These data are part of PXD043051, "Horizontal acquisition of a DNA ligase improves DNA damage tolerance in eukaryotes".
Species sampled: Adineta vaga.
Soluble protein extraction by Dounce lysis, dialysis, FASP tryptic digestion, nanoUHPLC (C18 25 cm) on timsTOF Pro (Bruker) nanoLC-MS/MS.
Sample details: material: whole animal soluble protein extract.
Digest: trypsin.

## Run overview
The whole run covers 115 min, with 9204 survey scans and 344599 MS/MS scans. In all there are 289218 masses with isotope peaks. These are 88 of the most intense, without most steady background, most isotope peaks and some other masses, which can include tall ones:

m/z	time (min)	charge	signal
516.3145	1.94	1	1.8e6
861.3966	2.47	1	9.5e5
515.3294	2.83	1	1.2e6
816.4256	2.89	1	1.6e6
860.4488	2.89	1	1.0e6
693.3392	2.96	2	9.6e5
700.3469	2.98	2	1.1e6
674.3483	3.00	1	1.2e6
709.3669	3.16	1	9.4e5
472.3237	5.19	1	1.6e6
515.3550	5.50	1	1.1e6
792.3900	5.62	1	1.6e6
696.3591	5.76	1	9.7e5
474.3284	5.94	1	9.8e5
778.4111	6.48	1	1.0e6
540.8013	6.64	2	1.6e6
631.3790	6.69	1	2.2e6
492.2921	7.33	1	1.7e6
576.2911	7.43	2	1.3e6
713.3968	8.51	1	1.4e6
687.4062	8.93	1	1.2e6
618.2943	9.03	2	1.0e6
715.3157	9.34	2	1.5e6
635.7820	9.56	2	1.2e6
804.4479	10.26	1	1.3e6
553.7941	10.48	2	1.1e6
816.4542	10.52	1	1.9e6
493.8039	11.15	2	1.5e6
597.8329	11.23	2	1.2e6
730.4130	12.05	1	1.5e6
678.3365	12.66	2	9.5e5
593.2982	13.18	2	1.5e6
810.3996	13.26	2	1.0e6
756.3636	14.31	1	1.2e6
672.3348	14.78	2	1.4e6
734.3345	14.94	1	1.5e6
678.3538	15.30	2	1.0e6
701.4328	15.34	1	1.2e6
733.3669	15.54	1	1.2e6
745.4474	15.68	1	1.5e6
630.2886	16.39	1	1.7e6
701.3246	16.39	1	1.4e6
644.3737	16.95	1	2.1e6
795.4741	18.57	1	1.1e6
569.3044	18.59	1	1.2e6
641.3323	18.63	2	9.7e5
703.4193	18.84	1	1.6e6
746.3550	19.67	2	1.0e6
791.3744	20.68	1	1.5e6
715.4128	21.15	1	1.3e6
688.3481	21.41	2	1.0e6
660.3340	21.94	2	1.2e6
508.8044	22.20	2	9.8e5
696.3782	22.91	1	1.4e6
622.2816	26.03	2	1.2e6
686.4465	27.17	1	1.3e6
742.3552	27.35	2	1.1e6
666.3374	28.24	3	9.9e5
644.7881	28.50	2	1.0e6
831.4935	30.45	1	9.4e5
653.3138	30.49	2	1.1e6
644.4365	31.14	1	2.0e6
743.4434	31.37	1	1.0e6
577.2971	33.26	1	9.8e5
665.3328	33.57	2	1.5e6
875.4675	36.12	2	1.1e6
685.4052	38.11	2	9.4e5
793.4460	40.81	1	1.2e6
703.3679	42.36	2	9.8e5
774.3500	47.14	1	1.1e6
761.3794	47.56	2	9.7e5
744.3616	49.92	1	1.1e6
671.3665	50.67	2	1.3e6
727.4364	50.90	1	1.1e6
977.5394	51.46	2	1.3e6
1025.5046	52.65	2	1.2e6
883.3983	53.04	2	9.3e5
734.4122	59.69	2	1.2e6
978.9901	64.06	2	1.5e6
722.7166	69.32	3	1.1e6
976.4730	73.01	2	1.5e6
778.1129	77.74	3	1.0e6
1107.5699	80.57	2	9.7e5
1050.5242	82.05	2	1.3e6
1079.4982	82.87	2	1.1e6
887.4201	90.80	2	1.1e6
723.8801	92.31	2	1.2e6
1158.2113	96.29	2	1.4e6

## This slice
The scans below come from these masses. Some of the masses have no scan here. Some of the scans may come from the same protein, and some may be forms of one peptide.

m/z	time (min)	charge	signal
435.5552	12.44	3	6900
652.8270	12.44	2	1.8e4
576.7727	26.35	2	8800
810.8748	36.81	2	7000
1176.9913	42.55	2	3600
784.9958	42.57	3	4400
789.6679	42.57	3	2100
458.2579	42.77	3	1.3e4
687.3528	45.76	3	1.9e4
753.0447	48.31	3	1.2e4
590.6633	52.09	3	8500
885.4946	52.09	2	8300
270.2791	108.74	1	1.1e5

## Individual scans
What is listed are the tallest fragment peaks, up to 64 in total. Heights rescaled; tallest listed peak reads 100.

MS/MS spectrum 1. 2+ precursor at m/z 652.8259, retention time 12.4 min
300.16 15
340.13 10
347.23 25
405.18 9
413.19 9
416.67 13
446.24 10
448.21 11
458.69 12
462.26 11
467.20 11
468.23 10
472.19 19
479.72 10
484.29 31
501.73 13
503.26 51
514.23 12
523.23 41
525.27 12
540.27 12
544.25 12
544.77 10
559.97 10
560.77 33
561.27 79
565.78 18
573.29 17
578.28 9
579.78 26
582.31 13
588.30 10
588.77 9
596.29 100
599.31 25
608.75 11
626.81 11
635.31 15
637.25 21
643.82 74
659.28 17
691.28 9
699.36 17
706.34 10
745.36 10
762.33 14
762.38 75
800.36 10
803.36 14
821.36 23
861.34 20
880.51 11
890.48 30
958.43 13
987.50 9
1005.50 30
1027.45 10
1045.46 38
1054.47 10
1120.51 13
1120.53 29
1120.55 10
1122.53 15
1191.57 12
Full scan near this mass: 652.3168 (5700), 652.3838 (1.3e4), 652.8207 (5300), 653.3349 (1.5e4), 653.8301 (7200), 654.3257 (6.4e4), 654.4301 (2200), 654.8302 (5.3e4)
Peptide: LADDKYDHSIK (confidence 0.99)
Fragment matches:
300.16 15 y5 2+
340.13 10 internal DHS
347.23 25 y3
405.18 9 n/a
413.19 9 n/a
416.67 13 n/a
446.24 10 n/a
448.21 11 n/a
458.69 12 n/a
462.26 11 n/a
467.20 11 n/a
468.23 10 n/a
472.19 19 n/a
479.72 10 b8 2+
484.29 31 y4
501.73 13 n/a
503.26 51 y8 2+
514.23 12 b9-H2O 2+
523.23 41 b9 2+
525.27 12 b5-H2O
540.27 12 n/a
544.25 12 n/a
544.77 10 n/a
559.97 10 n/a
560.77 33 y9 2+
561.27 79 n/a
565.78 18 n/a
573.29 17 n/a
578.28 9 n/a
579.78 26 b10 2+
582.31 13 n/a
588.30 10 n/a
588.77 9 n/a
596.29 100 y10 2+
599.31 25 y5
608.75 11 n/a
626.81 11 n/a
635.31 15 n/a
637.25 21 n/a
643.82 74 prec-H2O 2+
659.28 17 n/a
691.28 9 n/a
699.36 17 n/a
706.34 10 b6
745.36 10 y6-NH3
762.33 14 n/a
762.38 75 y6
800.36 10 n/a
803.36 14 b7-H2O
821.36 23 b7
861.34 20 n/a
880.51 11 n/a
890.48 30 y7
958.43 13 b8
987.50 9 y8-H2O
1005.50 30 y8
1027.45 10 b9-H2O
1045.46 38 b9
1054.47 10 n/a
1120.51 13 n/a
1120.53 29 y9
1120.55 10 n/a
1122.53 15 n/a
1191.57 12 y10

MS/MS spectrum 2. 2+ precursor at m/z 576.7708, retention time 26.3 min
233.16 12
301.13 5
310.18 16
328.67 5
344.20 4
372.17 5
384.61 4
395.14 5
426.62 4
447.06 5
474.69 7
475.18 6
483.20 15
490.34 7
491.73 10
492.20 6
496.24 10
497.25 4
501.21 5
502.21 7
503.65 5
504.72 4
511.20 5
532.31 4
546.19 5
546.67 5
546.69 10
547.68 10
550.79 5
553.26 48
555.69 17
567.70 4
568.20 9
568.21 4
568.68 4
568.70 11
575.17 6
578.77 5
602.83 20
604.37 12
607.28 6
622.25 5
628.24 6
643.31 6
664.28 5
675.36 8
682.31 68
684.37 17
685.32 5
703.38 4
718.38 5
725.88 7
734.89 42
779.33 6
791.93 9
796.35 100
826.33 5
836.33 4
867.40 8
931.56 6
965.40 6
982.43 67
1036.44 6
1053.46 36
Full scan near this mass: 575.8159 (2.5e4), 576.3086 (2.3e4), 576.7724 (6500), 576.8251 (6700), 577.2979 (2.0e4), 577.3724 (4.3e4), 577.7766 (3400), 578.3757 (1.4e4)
Peptide: VAWNEGGEYK (confidence 0.99)
Fragment matches:
233.16 12 n/a
301.13 5 internal WN
310.18 16 y2
328.67 5 n/a
344.20 4 n/a
372.17 5 internal AWN
384.61 4 n/a
395.14 5 n/a
426.62 4 n/a
447.06 5 n/a
474.69 7 n/a
475.18 6 n/a
483.20 15 y8-NH3 2+
490.34 7 n/a
491.73 10 y8 2+
492.20 6 n/a
496.24 10 y4
497.25 4 n/a
501.21 5 n/a
502.21 7 n/a
503.65 5 n/a
504.72 4 n/a
511.20 5 n/a
532.31 4 n/a
546.19 5 n/a
546.67 5 n/a
546.69 10 n/a
547.68 10 n/a
550.79 5 n/a
553.26 48 y5
555.69 17 n/a
567.70 4 n/a
568.20 9 n/a
568.21 4 n/a
568.68 4 n/a
568.70 11 n/a
575.17 6 n/a
578.77 5 n/a
602.83 20 n/a
604.37 12 n/a
607.28 6 n/a
622.25 5 n/a
628.24 6 n/a
643.31 6 n/a
664.28 5 y6-H2O
675.36 8 n/a
682.31 68 y6
684.37 17 n/a
685.32 5 n/a
703.38 4 n/a
718.38 5 n/a
725.88 7 n/a
734.89 42 n/a
779.33 6 y7-NH3
791.93 9 n/a
796.35 100 y7
826.33 5 b8-NH3
836.33 4 n/a
867.40 8 n/a
931.56 6 n/a
965.40 6 y8-NH3
982.43 67 y8
1036.44 6 y9-NH3
1053.46 36 y9

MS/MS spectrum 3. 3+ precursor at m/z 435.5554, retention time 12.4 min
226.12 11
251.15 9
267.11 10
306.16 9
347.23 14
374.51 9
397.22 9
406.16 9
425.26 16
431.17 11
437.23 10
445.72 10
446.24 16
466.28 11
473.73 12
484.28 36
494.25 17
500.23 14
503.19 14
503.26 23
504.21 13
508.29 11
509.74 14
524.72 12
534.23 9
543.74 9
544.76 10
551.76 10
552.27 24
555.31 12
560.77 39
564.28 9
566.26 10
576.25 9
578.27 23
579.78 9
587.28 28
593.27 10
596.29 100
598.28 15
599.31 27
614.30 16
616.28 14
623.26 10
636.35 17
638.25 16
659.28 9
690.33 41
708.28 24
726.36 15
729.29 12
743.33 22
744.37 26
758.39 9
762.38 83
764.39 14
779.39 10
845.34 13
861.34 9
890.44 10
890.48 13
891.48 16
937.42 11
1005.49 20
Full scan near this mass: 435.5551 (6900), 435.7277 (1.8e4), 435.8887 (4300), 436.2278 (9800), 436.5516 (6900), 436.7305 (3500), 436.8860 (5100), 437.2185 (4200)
Same neutral mass as scan 1, at another charge and at about the same time. Shared peaks include scan 1's y4, y5, y6, y7, y8, y8 2+, y9 2+ and y10 2+.
Peptide: LADDKYDHSIK (confidence 0.99)
Fragment matches:
226.12 11 n/a
251.15 9 n/a
267.11 10 n/a
306.16 9 n/a
347.23 14 y3
374.51 9 n/a
397.22 9 n/a
406.16 9 n/a
425.26 16 n/a
431.17 11 n/a
437.23 10 y7-NH3 2+
445.72 10 n/a
446.24 16 n/a
466.28 11 y4-H2O
473.73 12 n/a
484.28 36 y4
494.25 17 y8-H2O 2+
500.23 14 n/a
503.19 14 internal YDHS
503.26 23 y8 2+
504.21 13 n/a
508.29 11 n/a
509.74 14 n/a
524.72 12 n/a
534.23 9 n/a
543.74 9 n/a
544.76 10 n/a
551.76 10 y9-H2O 2+
552.27 24 n/a
555.31 12 n/a
560.77 39 y9 2+
564.28 9 n/a
566.26 10 n/a
576.25 9 n/a
578.27 23 n/a
579.78 9 b10 2+
587.28 28 y10-H2O 2+
593.27 10 n/a
596.29 100 y10 2+
598.28 15 n/a
599.31 27 y5
614.30 16 n/a
616.28 14 n/a
623.26 10 n/a
636.35 17 n/a
638.25 16 n/a
659.28 9 n/a
690.33 41 n/a
708.28 24 n/a
726.36 15 n/a
729.29 12 n/a
743.33 22 n/a
744.37 26 y6-H2O
758.39 9 n/a
762.38 83 y6
764.39 14 n/a
779.39 10 n/a
845.34 13 n/a
861.34 9 n/a
890.44 10 n/a
890.48 13 y7
891.48 16 n/a
937.42 11 n/a
1005.49 20 y8

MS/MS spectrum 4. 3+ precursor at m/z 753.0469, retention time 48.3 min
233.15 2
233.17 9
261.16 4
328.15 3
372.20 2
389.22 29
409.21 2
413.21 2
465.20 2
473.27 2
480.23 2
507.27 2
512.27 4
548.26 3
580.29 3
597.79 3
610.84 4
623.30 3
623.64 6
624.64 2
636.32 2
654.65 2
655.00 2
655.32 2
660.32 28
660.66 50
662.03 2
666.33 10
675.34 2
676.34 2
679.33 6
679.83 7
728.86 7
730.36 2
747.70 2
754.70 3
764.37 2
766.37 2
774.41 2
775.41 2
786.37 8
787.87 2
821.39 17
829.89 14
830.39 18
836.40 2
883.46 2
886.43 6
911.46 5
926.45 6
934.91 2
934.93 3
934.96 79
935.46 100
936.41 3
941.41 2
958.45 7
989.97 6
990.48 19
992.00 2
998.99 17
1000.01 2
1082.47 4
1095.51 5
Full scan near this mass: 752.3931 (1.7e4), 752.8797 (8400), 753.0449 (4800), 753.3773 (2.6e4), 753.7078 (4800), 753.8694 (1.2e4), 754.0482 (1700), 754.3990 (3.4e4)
Peptide: FIQPISDVYVHHGQEANFR (confidence 0.99)
Fragment matches:
233.15 2 n/a
233.17 9 a2
261.16 4 b2
328.15 3 n/a
372.20 2 b3-NH3
389.22 29 b3
409.21 2 n/a
413.21 2 internal PISD
465.20 2 n/a
473.27 2 n/a
480.23 2 n/a
507.27 2 y4
512.27 4 internal PISDV
548.26 3 y9 2+
580.29 3 n/a
597.79 3 y10 2+
610.84 4 n/a
623.30 3 n/a
623.64 6 y16 3+
624.64 2 n/a
636.32 2 y5
654.65 2 n/a
655.00 2 n/a
655.32 2 n/a
660.32 28 n/a
660.66 50 n/a
662.03 2 n/a
666.33 10 y17 3+
675.34 2 internal PISDVY
676.34 2 n/a
679.33 6 y11 2+
679.83 7 y11 2+ 13C
728.86 7 y12 2+
730.36 2 n/a
747.70 2 n/a
754.70 3 n/a
764.37 2 y6
766.37 2 n/a
774.41 2 n/a
775.41 2 n/a
786.37 8 y13 2+
787.87 2 n/a
821.39 17 y7
829.89 14 y14 2+
830.39 18 y14 2+ 13C
836.40 2 n/a
883.46 2 b8-NH3
886.43 6 y15 2+
911.46 5 b16 2+
926.45 6 y16-NH3 2+
934.91 2 n/a
934.93 3 n/a
934.96 79 y16 2+
935.46 100 y16 2+ 13C
936.41 3 n/a
941.41 2 y8-NH3
958.45 7 y8
989.97 6 y17-H2O 2+
990.48 19 y17-NH3 2+
992.00 2 n/a
998.99 17 y17 2+
1000.01 2 n/a
1082.47 4 n/a
1095.51 5 y9

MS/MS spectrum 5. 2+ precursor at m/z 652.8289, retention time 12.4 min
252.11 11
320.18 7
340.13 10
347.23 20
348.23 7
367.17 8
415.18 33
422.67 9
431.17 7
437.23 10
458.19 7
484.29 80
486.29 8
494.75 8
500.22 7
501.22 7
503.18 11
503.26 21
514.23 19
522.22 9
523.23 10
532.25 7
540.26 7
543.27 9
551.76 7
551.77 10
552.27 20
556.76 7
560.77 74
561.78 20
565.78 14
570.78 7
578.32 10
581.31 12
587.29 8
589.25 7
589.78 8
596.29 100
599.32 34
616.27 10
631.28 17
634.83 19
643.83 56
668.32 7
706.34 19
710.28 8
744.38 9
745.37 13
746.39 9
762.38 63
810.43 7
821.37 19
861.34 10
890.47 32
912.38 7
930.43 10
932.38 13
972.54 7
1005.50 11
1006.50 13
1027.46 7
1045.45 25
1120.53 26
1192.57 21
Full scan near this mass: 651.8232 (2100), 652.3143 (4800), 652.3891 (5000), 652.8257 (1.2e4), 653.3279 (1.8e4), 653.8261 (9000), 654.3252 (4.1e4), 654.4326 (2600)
Same neutral mass as scan 3, at another charge and at about the same time. The peaks in common include that scan's y4, y5, y6, y7, y8, y8 2+, y9 2+ and y10 2+.
Peptide: LADDKYDHSIK (confidence 0.99)
Fragment matches:
252.11 11 n/a
320.18 7 n/a
340.13 10 internal DHS
347.23 20 y3
348.23 7 n/a
367.17 8 n/a
415.18 33 b4
422.67 9 n/a
431.17 7 n/a
437.23 10 y7-NH3 2+
458.19 7 n/a
484.29 80 y4
486.29 8 n/a
494.75 8 n/a
500.22 7 n/a
501.22 7 n/a
503.18 11 n/a
503.26 21 y8 2+
514.23 19 b9-H2O 2+
522.22 9 internal DDKY
523.23 10 b9 2+
532.25 7 n/a
540.26 7 n/a
543.27 9 b5
551.76 7 y9-H2O 2+
551.77 10 n/a
552.27 20 n/a
556.76 7 n/a
560.77 74 y9 2+
561.78 20 n/a
565.78 14 n/a
570.78 7 b10-H2O 2+
578.32 10 n/a
581.31 12 y5-H2O
587.29 8 y10-H2O 2+
589.25 7 n/a
589.78 8 n/a
596.29 100 y10 2+
599.32 34 y5
616.27 10 n/a
631.28 17 n/a
634.83 19 n/a
643.83 56 prec-H2O 2+
668.32 7 n/a
706.34 19 b6
710.28 8 n/a
744.38 9 y6-H2O
745.37 13 n/a
746.39 9 n/a
762.38 63 y6
810.43 7 n/a
821.37 19 b7
861.34 10 n/a
890.47 32 y7
912.38 7 n/a
930.43 10 n/a
932.38 13 n/a
972.54 7 n/a
1005.50 11 y8
1006.50 13 y8 13C
1027.46 7 b9-H2O
1045.45 25 b9
1120.53 26 y9
1192.57 21 n/a

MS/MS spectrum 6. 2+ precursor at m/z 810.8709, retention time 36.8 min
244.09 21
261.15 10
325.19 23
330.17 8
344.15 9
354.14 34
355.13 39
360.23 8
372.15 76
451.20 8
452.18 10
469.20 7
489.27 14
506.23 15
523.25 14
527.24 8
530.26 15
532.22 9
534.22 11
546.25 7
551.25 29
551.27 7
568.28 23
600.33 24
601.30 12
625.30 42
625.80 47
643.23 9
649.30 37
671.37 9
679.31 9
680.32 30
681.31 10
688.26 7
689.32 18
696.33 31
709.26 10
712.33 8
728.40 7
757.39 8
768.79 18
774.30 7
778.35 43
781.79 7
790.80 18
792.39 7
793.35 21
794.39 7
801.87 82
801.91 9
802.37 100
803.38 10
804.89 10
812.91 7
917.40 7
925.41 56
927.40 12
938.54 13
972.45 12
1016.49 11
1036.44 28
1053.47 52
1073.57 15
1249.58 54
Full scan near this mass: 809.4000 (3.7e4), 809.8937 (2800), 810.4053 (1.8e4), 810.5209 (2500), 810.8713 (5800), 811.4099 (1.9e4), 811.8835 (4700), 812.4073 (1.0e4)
Peptide: QDQPVQFEC(cam)EVNK (confidence 0.99)
Fragment matches:
244.09 21 b2
261.15 10 y2
325.19 23 internal QPV
330.17 8 n/a
344.15 9 a3
354.14 34 b3-H2O
355.13 39 b3-NH3
360.23 8 y3
372.15 76 b3
451.20 8 b4-H2O
452.18 10 b4-NH3
469.20 7 b4
489.27 14 y4
506.23 15 n/a
523.25 14 n/a
527.24 8 y8 2+
530.26 15 n/a
532.22 9 n/a
534.22 11 n/a
546.25 7 n/a
551.25 29 b5-NH3
551.27 7 n/a
568.28 23 b5
600.33 24 n/a
601.30 12 internal PVQFE
625.30 42 y10 2+
625.80 47 y10 2+ 13C
643.23 9 n/a
649.30 37 y5
671.37 9 n/a
679.31 9 b6-NH3
680.32 30 y11-H2O 2+
681.31 10 n/a
688.26 7 n/a
689.32 18 y11 2+
696.33 31 b6
709.26 10 n/a
712.33 8 n/a
728.40 7 n/a
757.39 8 n/a
768.79 18 n/a
774.30 7 n/a
778.35 43 y6
781.79 7 n/a
790.80 18 n/a
792.39 7 n/a
793.35 21 n/a
794.39 7 n/a
801.87 82 prec-H2O 2+
801.91 9 n/a
802.37 100 prec-NH3 2+
803.38 10 n/a
804.89 10 n/a
812.91 7 n/a
917.40 7 n/a
925.41 56 y7
927.40 12 n/a
938.54 13 n/a
972.45 12 b8
1016.49 11 n/a
1036.44 28 y8-NH3
1053.47 52 y8
1073.57 15 n/a
1249.58 54 y10

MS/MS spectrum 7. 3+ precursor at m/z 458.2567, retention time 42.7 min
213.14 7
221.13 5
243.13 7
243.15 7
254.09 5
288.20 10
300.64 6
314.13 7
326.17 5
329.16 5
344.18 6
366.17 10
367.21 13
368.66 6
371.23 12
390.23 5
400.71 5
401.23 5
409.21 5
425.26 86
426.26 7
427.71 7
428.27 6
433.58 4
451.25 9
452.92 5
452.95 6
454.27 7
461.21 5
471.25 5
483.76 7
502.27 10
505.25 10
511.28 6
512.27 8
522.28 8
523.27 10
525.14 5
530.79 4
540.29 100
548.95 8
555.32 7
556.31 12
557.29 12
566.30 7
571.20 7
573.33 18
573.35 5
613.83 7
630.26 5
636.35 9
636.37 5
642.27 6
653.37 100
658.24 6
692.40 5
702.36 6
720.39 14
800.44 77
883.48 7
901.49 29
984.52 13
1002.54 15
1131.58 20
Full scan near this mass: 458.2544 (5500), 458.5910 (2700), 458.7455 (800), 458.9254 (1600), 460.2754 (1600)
Peptide: KLETTFLDHLR (confidence 0.99)
Fragment matches:
213.14 7 y3 2+
221.13 5 n/a
243.13 7 internal LE
243.15 7 n/a
254.09 5 n/a
288.20 10 y2
300.64 6 n/a
314.13 7 n/a
326.17 5 internal LET-H2O
329.16 5 n/a
344.18 6 internal LET
366.17 10 internal LDH
367.21 13 n/a
368.66 6 n/a
371.23 12 b3
390.23 5 n/a
400.71 5 n/a
401.23 5 n/a
409.21 5 n/a
425.26 86 y3
426.26 7 n/a
427.71 7 n/a
428.27 6 n/a
433.58 4 n/a
451.25 9 y7 2+
452.92 5 n/a
452.95 6 n/a
454.27 7 b4-H2O
461.21 5 n/a
471.25 5 n/a
483.76 7 n/a
502.27 10 n/a
505.25 10 n/a
511.28 6 n/a
512.27 8 n/a
522.28 8 y4-H2O
523.27 10 y4-NH3
525.14 5 n/a
530.79 4 n/a
540.29 100 y4
548.95 8 n/a
555.32 7 b5-H2O
556.31 12 n/a
557.29 12 y9-H2O 2+
566.30 7 y9 2+
571.20 7 n/a
573.33 18 b5
573.35 5 n/a
613.83 7 y10-H2O 2+
630.26 5 n/a
636.35 9 y5-NH3
636.37 5 n/a
642.27 6 n/a
653.37 100 y5
658.24 6 n/a
692.40 5 n/a
702.36 6 n/a
720.39 14 b6
800.44 77 y6
883.48 7 y7-H2O
901.49 29 y7
984.52 13 y8-H2O
1002.54 15 y8
1131.58 20 y9

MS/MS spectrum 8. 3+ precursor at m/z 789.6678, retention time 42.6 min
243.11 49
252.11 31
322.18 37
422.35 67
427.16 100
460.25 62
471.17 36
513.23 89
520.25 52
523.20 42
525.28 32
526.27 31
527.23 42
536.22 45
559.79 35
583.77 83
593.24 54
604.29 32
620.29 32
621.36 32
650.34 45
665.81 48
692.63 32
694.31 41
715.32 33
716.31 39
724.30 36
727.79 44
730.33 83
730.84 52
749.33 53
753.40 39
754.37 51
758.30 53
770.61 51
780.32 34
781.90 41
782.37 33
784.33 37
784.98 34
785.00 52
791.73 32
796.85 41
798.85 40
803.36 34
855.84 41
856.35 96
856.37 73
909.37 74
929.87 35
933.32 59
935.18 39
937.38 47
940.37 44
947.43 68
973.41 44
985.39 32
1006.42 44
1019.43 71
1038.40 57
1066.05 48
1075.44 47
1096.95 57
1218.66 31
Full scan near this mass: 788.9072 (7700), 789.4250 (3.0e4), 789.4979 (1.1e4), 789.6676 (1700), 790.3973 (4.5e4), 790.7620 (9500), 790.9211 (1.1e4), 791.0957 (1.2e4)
Peptide: no peptide assigned

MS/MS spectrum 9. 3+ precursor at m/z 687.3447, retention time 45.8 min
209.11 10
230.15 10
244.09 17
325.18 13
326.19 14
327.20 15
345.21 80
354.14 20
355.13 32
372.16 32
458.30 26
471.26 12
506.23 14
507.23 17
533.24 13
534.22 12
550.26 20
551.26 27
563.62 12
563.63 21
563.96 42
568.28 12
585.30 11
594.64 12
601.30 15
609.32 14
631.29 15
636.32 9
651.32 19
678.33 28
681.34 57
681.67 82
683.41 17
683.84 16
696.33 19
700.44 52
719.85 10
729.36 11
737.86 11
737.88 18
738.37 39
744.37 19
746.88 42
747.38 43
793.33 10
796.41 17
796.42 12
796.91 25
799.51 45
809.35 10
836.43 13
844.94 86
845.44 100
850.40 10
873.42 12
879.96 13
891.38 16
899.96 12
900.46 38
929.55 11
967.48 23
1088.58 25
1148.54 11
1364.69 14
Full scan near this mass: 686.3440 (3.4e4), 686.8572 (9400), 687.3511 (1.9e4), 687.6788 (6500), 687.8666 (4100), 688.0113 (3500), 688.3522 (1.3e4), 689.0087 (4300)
Compared with scan 6, the neutral mass is about 439.29 Da heavier. Shared peaks include scan 6's b2, b3, b5 and b6. Moved by the same mass, divided by the ion's charge: that scan's y2 to 700.44 (y6 here), y3 to 799.51 (y7 here), y5 to 1088.58 (y9 here), y7 to 1364.69 (y11 here), y8 2+ to 746.88 (y12 2+ here).
Peptide: QDQPVQFEC(cam)EVNKIPTK (confidence 0.99)
Fragment matches:
209.11 10 n/a
230.15 10 y2-H2O
244.09 17 b2
325.18 13 n/a
326.19 14 n/a
327.20 15 y3-H2O
345.21 80 y3
354.14 20 b3-H2O
355.13 32 b3-NH3
372.16 32 b3
458.30 26 y4
471.26 12 internal EVNK
506.23 14 n/a
507.23 17 n/a
533.24 13 n/a
534.22 12 n/a
550.26 20 b5-H2O
551.26 27 n/a
563.62 12 n/a
563.63 21 n/a
563.96 42 n/a
568.28 12 b5
585.30 11 n/a
594.64 12 n/a
601.30 15 n/a
609.32 14 y10 2+
631.29 15 n/a
636.32 9 n/a
651.32 19 n/a
678.33 28 b6-H2O
681.34 57 prec-H2O 3+
681.67 82 prec-NH3 3+
683.41 17 y6-NH3
683.84 16 n/a
696.33 19 b6
700.44 52 y6
719.85 10 n/a
729.36 11 n/a
737.86 11 n/a
737.88 18 y12-H2O 2+
738.37 39 y12-NH3 2+
744.37 19 n/a
746.88 42 y12 2+
747.38 43 y12 2+ 13C
793.33 10 n/a
796.41 17 y13 2+
796.42 12 n/a
796.91 25 y13 2+ 13C
799.51 45 y7
809.35 10 n/a
836.43 13 y14-NH3 2+
844.94 86 y14 2+
845.44 100 y14 2+ 13C
850.40 10 n/a
873.42 12 n/a
879.96 13 n/a
891.38 16 n/a
899.96 12 y15-H2O 2+
900.46 38 y15-NH3 2+
929.55 11 n/a
967.48 23 n/a
1088.58 25 y9
1148.54 11 n/a
1364.69 14 y11

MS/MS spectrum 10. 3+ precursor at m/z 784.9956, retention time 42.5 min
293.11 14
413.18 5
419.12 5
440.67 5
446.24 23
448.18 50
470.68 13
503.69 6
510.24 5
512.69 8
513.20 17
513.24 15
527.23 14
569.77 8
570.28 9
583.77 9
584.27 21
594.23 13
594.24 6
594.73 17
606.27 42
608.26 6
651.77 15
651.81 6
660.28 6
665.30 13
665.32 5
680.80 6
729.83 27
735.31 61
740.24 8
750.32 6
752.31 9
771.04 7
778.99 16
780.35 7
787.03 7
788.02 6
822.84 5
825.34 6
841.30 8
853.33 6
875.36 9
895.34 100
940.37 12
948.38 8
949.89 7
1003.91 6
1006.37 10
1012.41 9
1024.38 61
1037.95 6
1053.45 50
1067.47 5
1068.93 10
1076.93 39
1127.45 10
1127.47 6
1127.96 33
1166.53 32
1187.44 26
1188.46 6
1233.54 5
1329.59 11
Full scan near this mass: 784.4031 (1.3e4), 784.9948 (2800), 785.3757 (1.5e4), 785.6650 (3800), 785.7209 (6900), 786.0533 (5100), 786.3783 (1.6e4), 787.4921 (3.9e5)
Peptide: VTEQDDHDILYEC(cam)EC(cam)DGVR (confidence 0.99)
Fragment matches:
293.11 14 internal YE
413.18 5 b7 2+
419.12 5 internal EC(cam)E
440.67 5 n/a
446.24 23 y4
448.18 50 y7 2+
470.68 13 b8 2+
503.69 6 y8-H2O 2+
510.24 5 n/a
512.69 8 y8 2+
513.20 17 n/a
513.24 15 n/a
527.23 14 b9 2+
569.77 8 n/a
570.28 9 n/a
583.77 9 b10 2+
584.27 21 n/a
594.23 13 y9 2+
594.24 6 n/a
594.73 17 y9 2+ 13C
606.27 42 y5
608.26 6 n/a
651.77 15 n/a
651.81 6 n/a
660.28 6 n/a
665.30 13 b11 2+
665.32 5 n/a
680.80 6 n/a
729.83 27 b12 2+
735.31 61 y6
740.24 8 n/a
750.32 6 n/a
752.31 9 n/a
771.04 7 n/a
778.99 16 prec-H2O 3+
780.35 7 n/a
787.03 7 n/a
788.02 6 n/a
822.84 5 n/a
825.34 6 b7
841.30 8 n/a
853.33 6 n/a
875.36 9 n/a
895.34 100 y7
940.37 12 b8
948.38 8 y15 2+
949.89 7 n/a
1003.91 6 y16-NH3 2+
1006.37 10 y8-H2O
1012.41 9 y16 2+
1024.38 61 y8
1037.95 6 n/a
1053.45 50 b9
1067.47 5 n/a
1068.93 10 n/a
1076.93 39 y17 2+
1127.45 10 y18 2+
1127.47 6 n/a
1127.96 33 n/a
1166.53 32 b10
1187.44 26 y9
1188.46 6 n/a
1233.54 5 n/a
1329.59 11 b11

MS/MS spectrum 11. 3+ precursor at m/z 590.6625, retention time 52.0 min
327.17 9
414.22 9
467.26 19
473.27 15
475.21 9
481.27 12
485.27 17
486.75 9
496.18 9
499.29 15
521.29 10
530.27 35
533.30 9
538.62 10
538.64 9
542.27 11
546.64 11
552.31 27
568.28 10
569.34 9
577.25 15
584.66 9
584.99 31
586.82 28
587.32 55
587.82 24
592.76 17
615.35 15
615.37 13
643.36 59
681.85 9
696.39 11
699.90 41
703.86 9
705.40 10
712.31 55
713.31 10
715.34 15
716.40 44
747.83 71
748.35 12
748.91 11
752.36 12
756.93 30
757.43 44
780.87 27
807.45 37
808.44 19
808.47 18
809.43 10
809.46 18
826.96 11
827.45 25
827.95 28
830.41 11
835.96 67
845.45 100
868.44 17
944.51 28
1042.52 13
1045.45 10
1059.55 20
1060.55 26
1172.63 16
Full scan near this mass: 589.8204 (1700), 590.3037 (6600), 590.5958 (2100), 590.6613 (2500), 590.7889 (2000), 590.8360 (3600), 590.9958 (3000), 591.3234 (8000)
Peptide: AGQNLLLDVETTRPNK selected as M+1 (confidence 0.95)
Fragment matches:
327.17 9 n/a
414.22 9 y7-H2O 2+
467.26 19 n/a
473.27 15 n/a
475.21 9 n/a
481.27 12 n/a
485.27 17 n/a
486.75 9 n/a
496.18 9 n/a
499.29 15 n/a
521.29 10 n/a
530.27 35 y9 2+
533.30 9 n/a
538.62 10 n/a
538.64 9 n/a
542.27 11 n/a
546.64 11 n/a
552.31 27 n/a
568.28 10 n/a
569.34 9 n/a
577.25 15 n/a
584.66 9 n/a
584.99 31 n/a
586.82 28 y10 2+
587.32 55 y10 2+ 13C
587.82 24 n/a
592.76 17 n/a
615.35 15 y5
615.37 13 n/a
643.36 59 y11 2+
681.85 9 n/a
696.39 11 n/a
699.90 41 y12 2+
703.86 9 n/a
705.40 10 n/a
712.31 55 n/a
713.31 10 n/a
715.34 15 n/a
716.40 44 y6
747.83 71 n/a
748.35 12 n/a
748.91 11 n/a
752.36 12 n/a
756.93 30 y13 2+
757.43 44 y13 2+ 13C
780.87 27 n/a
807.45 37 n/a
808.44 19 n/a
808.47 18 n/a
809.43 10 n/a
809.46 18 n/a
826.96 11 n/a
827.45 25 n/a
827.95 28 n/a
830.41 11 n/a
835.96 67 n/a
845.45 100 y7
868.44 17 n/a
944.51 28 y8
1042.52 13 y9-NH3
1045.45 10 n/a
1059.55 20 y9
1060.55 26 y9 13C
1172.63 16 y10

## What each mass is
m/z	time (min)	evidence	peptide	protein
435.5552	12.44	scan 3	LADDKYDHSIK	Uncharacterized protein (A0A814UUX1)
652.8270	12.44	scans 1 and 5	LADDKYDHSIK	Uncharacterized protein (A0A814UUX1)
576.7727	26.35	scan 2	VAWNEGGEYK	Uncharacterized protein (A0A814UUX1)
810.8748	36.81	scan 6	QDQPVQFEC(cam)EVNK	Uncharacterized protein (A0A814UUX1)
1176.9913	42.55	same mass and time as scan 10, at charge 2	VTEQDDHDILYEC(cam)EC(cam)DGVR	Uncharacterized protein (A0A814UUX1)
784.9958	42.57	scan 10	VTEQDDHDILYEC(cam)EC(cam)DGVR	Uncharacterized protein (A0A814UUX1)
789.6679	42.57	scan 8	no label	-
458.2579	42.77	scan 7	KLETTFLDHLR	Uncharacterized protein (A0A814UUX1)
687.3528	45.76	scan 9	QDQPVQFEC(cam)EVNKIPTK	Uncharacterized protein (A0A814UUX1)
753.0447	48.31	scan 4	FIQPISDVYVHHGQEANFR	Uncharacterized protein (A0A814UUX1)
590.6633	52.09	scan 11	AGQNLLLDVETTRPNK selected as M+1	Uncharacterized protein (A0A814UUX1)
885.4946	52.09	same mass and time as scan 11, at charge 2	AGQNLLLDVETTRPNK selected as M+1	Uncharacterized protein (A0A814UUX1)
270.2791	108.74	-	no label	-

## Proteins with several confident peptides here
- Scans 1, 2, 3, 4, 5, 6, 7, 9, 10 and 11: 8 peptides of Uncharacterized protein (EDS130_LOCUS24124, A0A814UUX1, Adineta ricciae). These scans cover residues 12515-12530, 12551-12561, 12565-12583, 12700-12716, 12841-12850, 13045-13055 and 13342-13360 of its 14971 residues.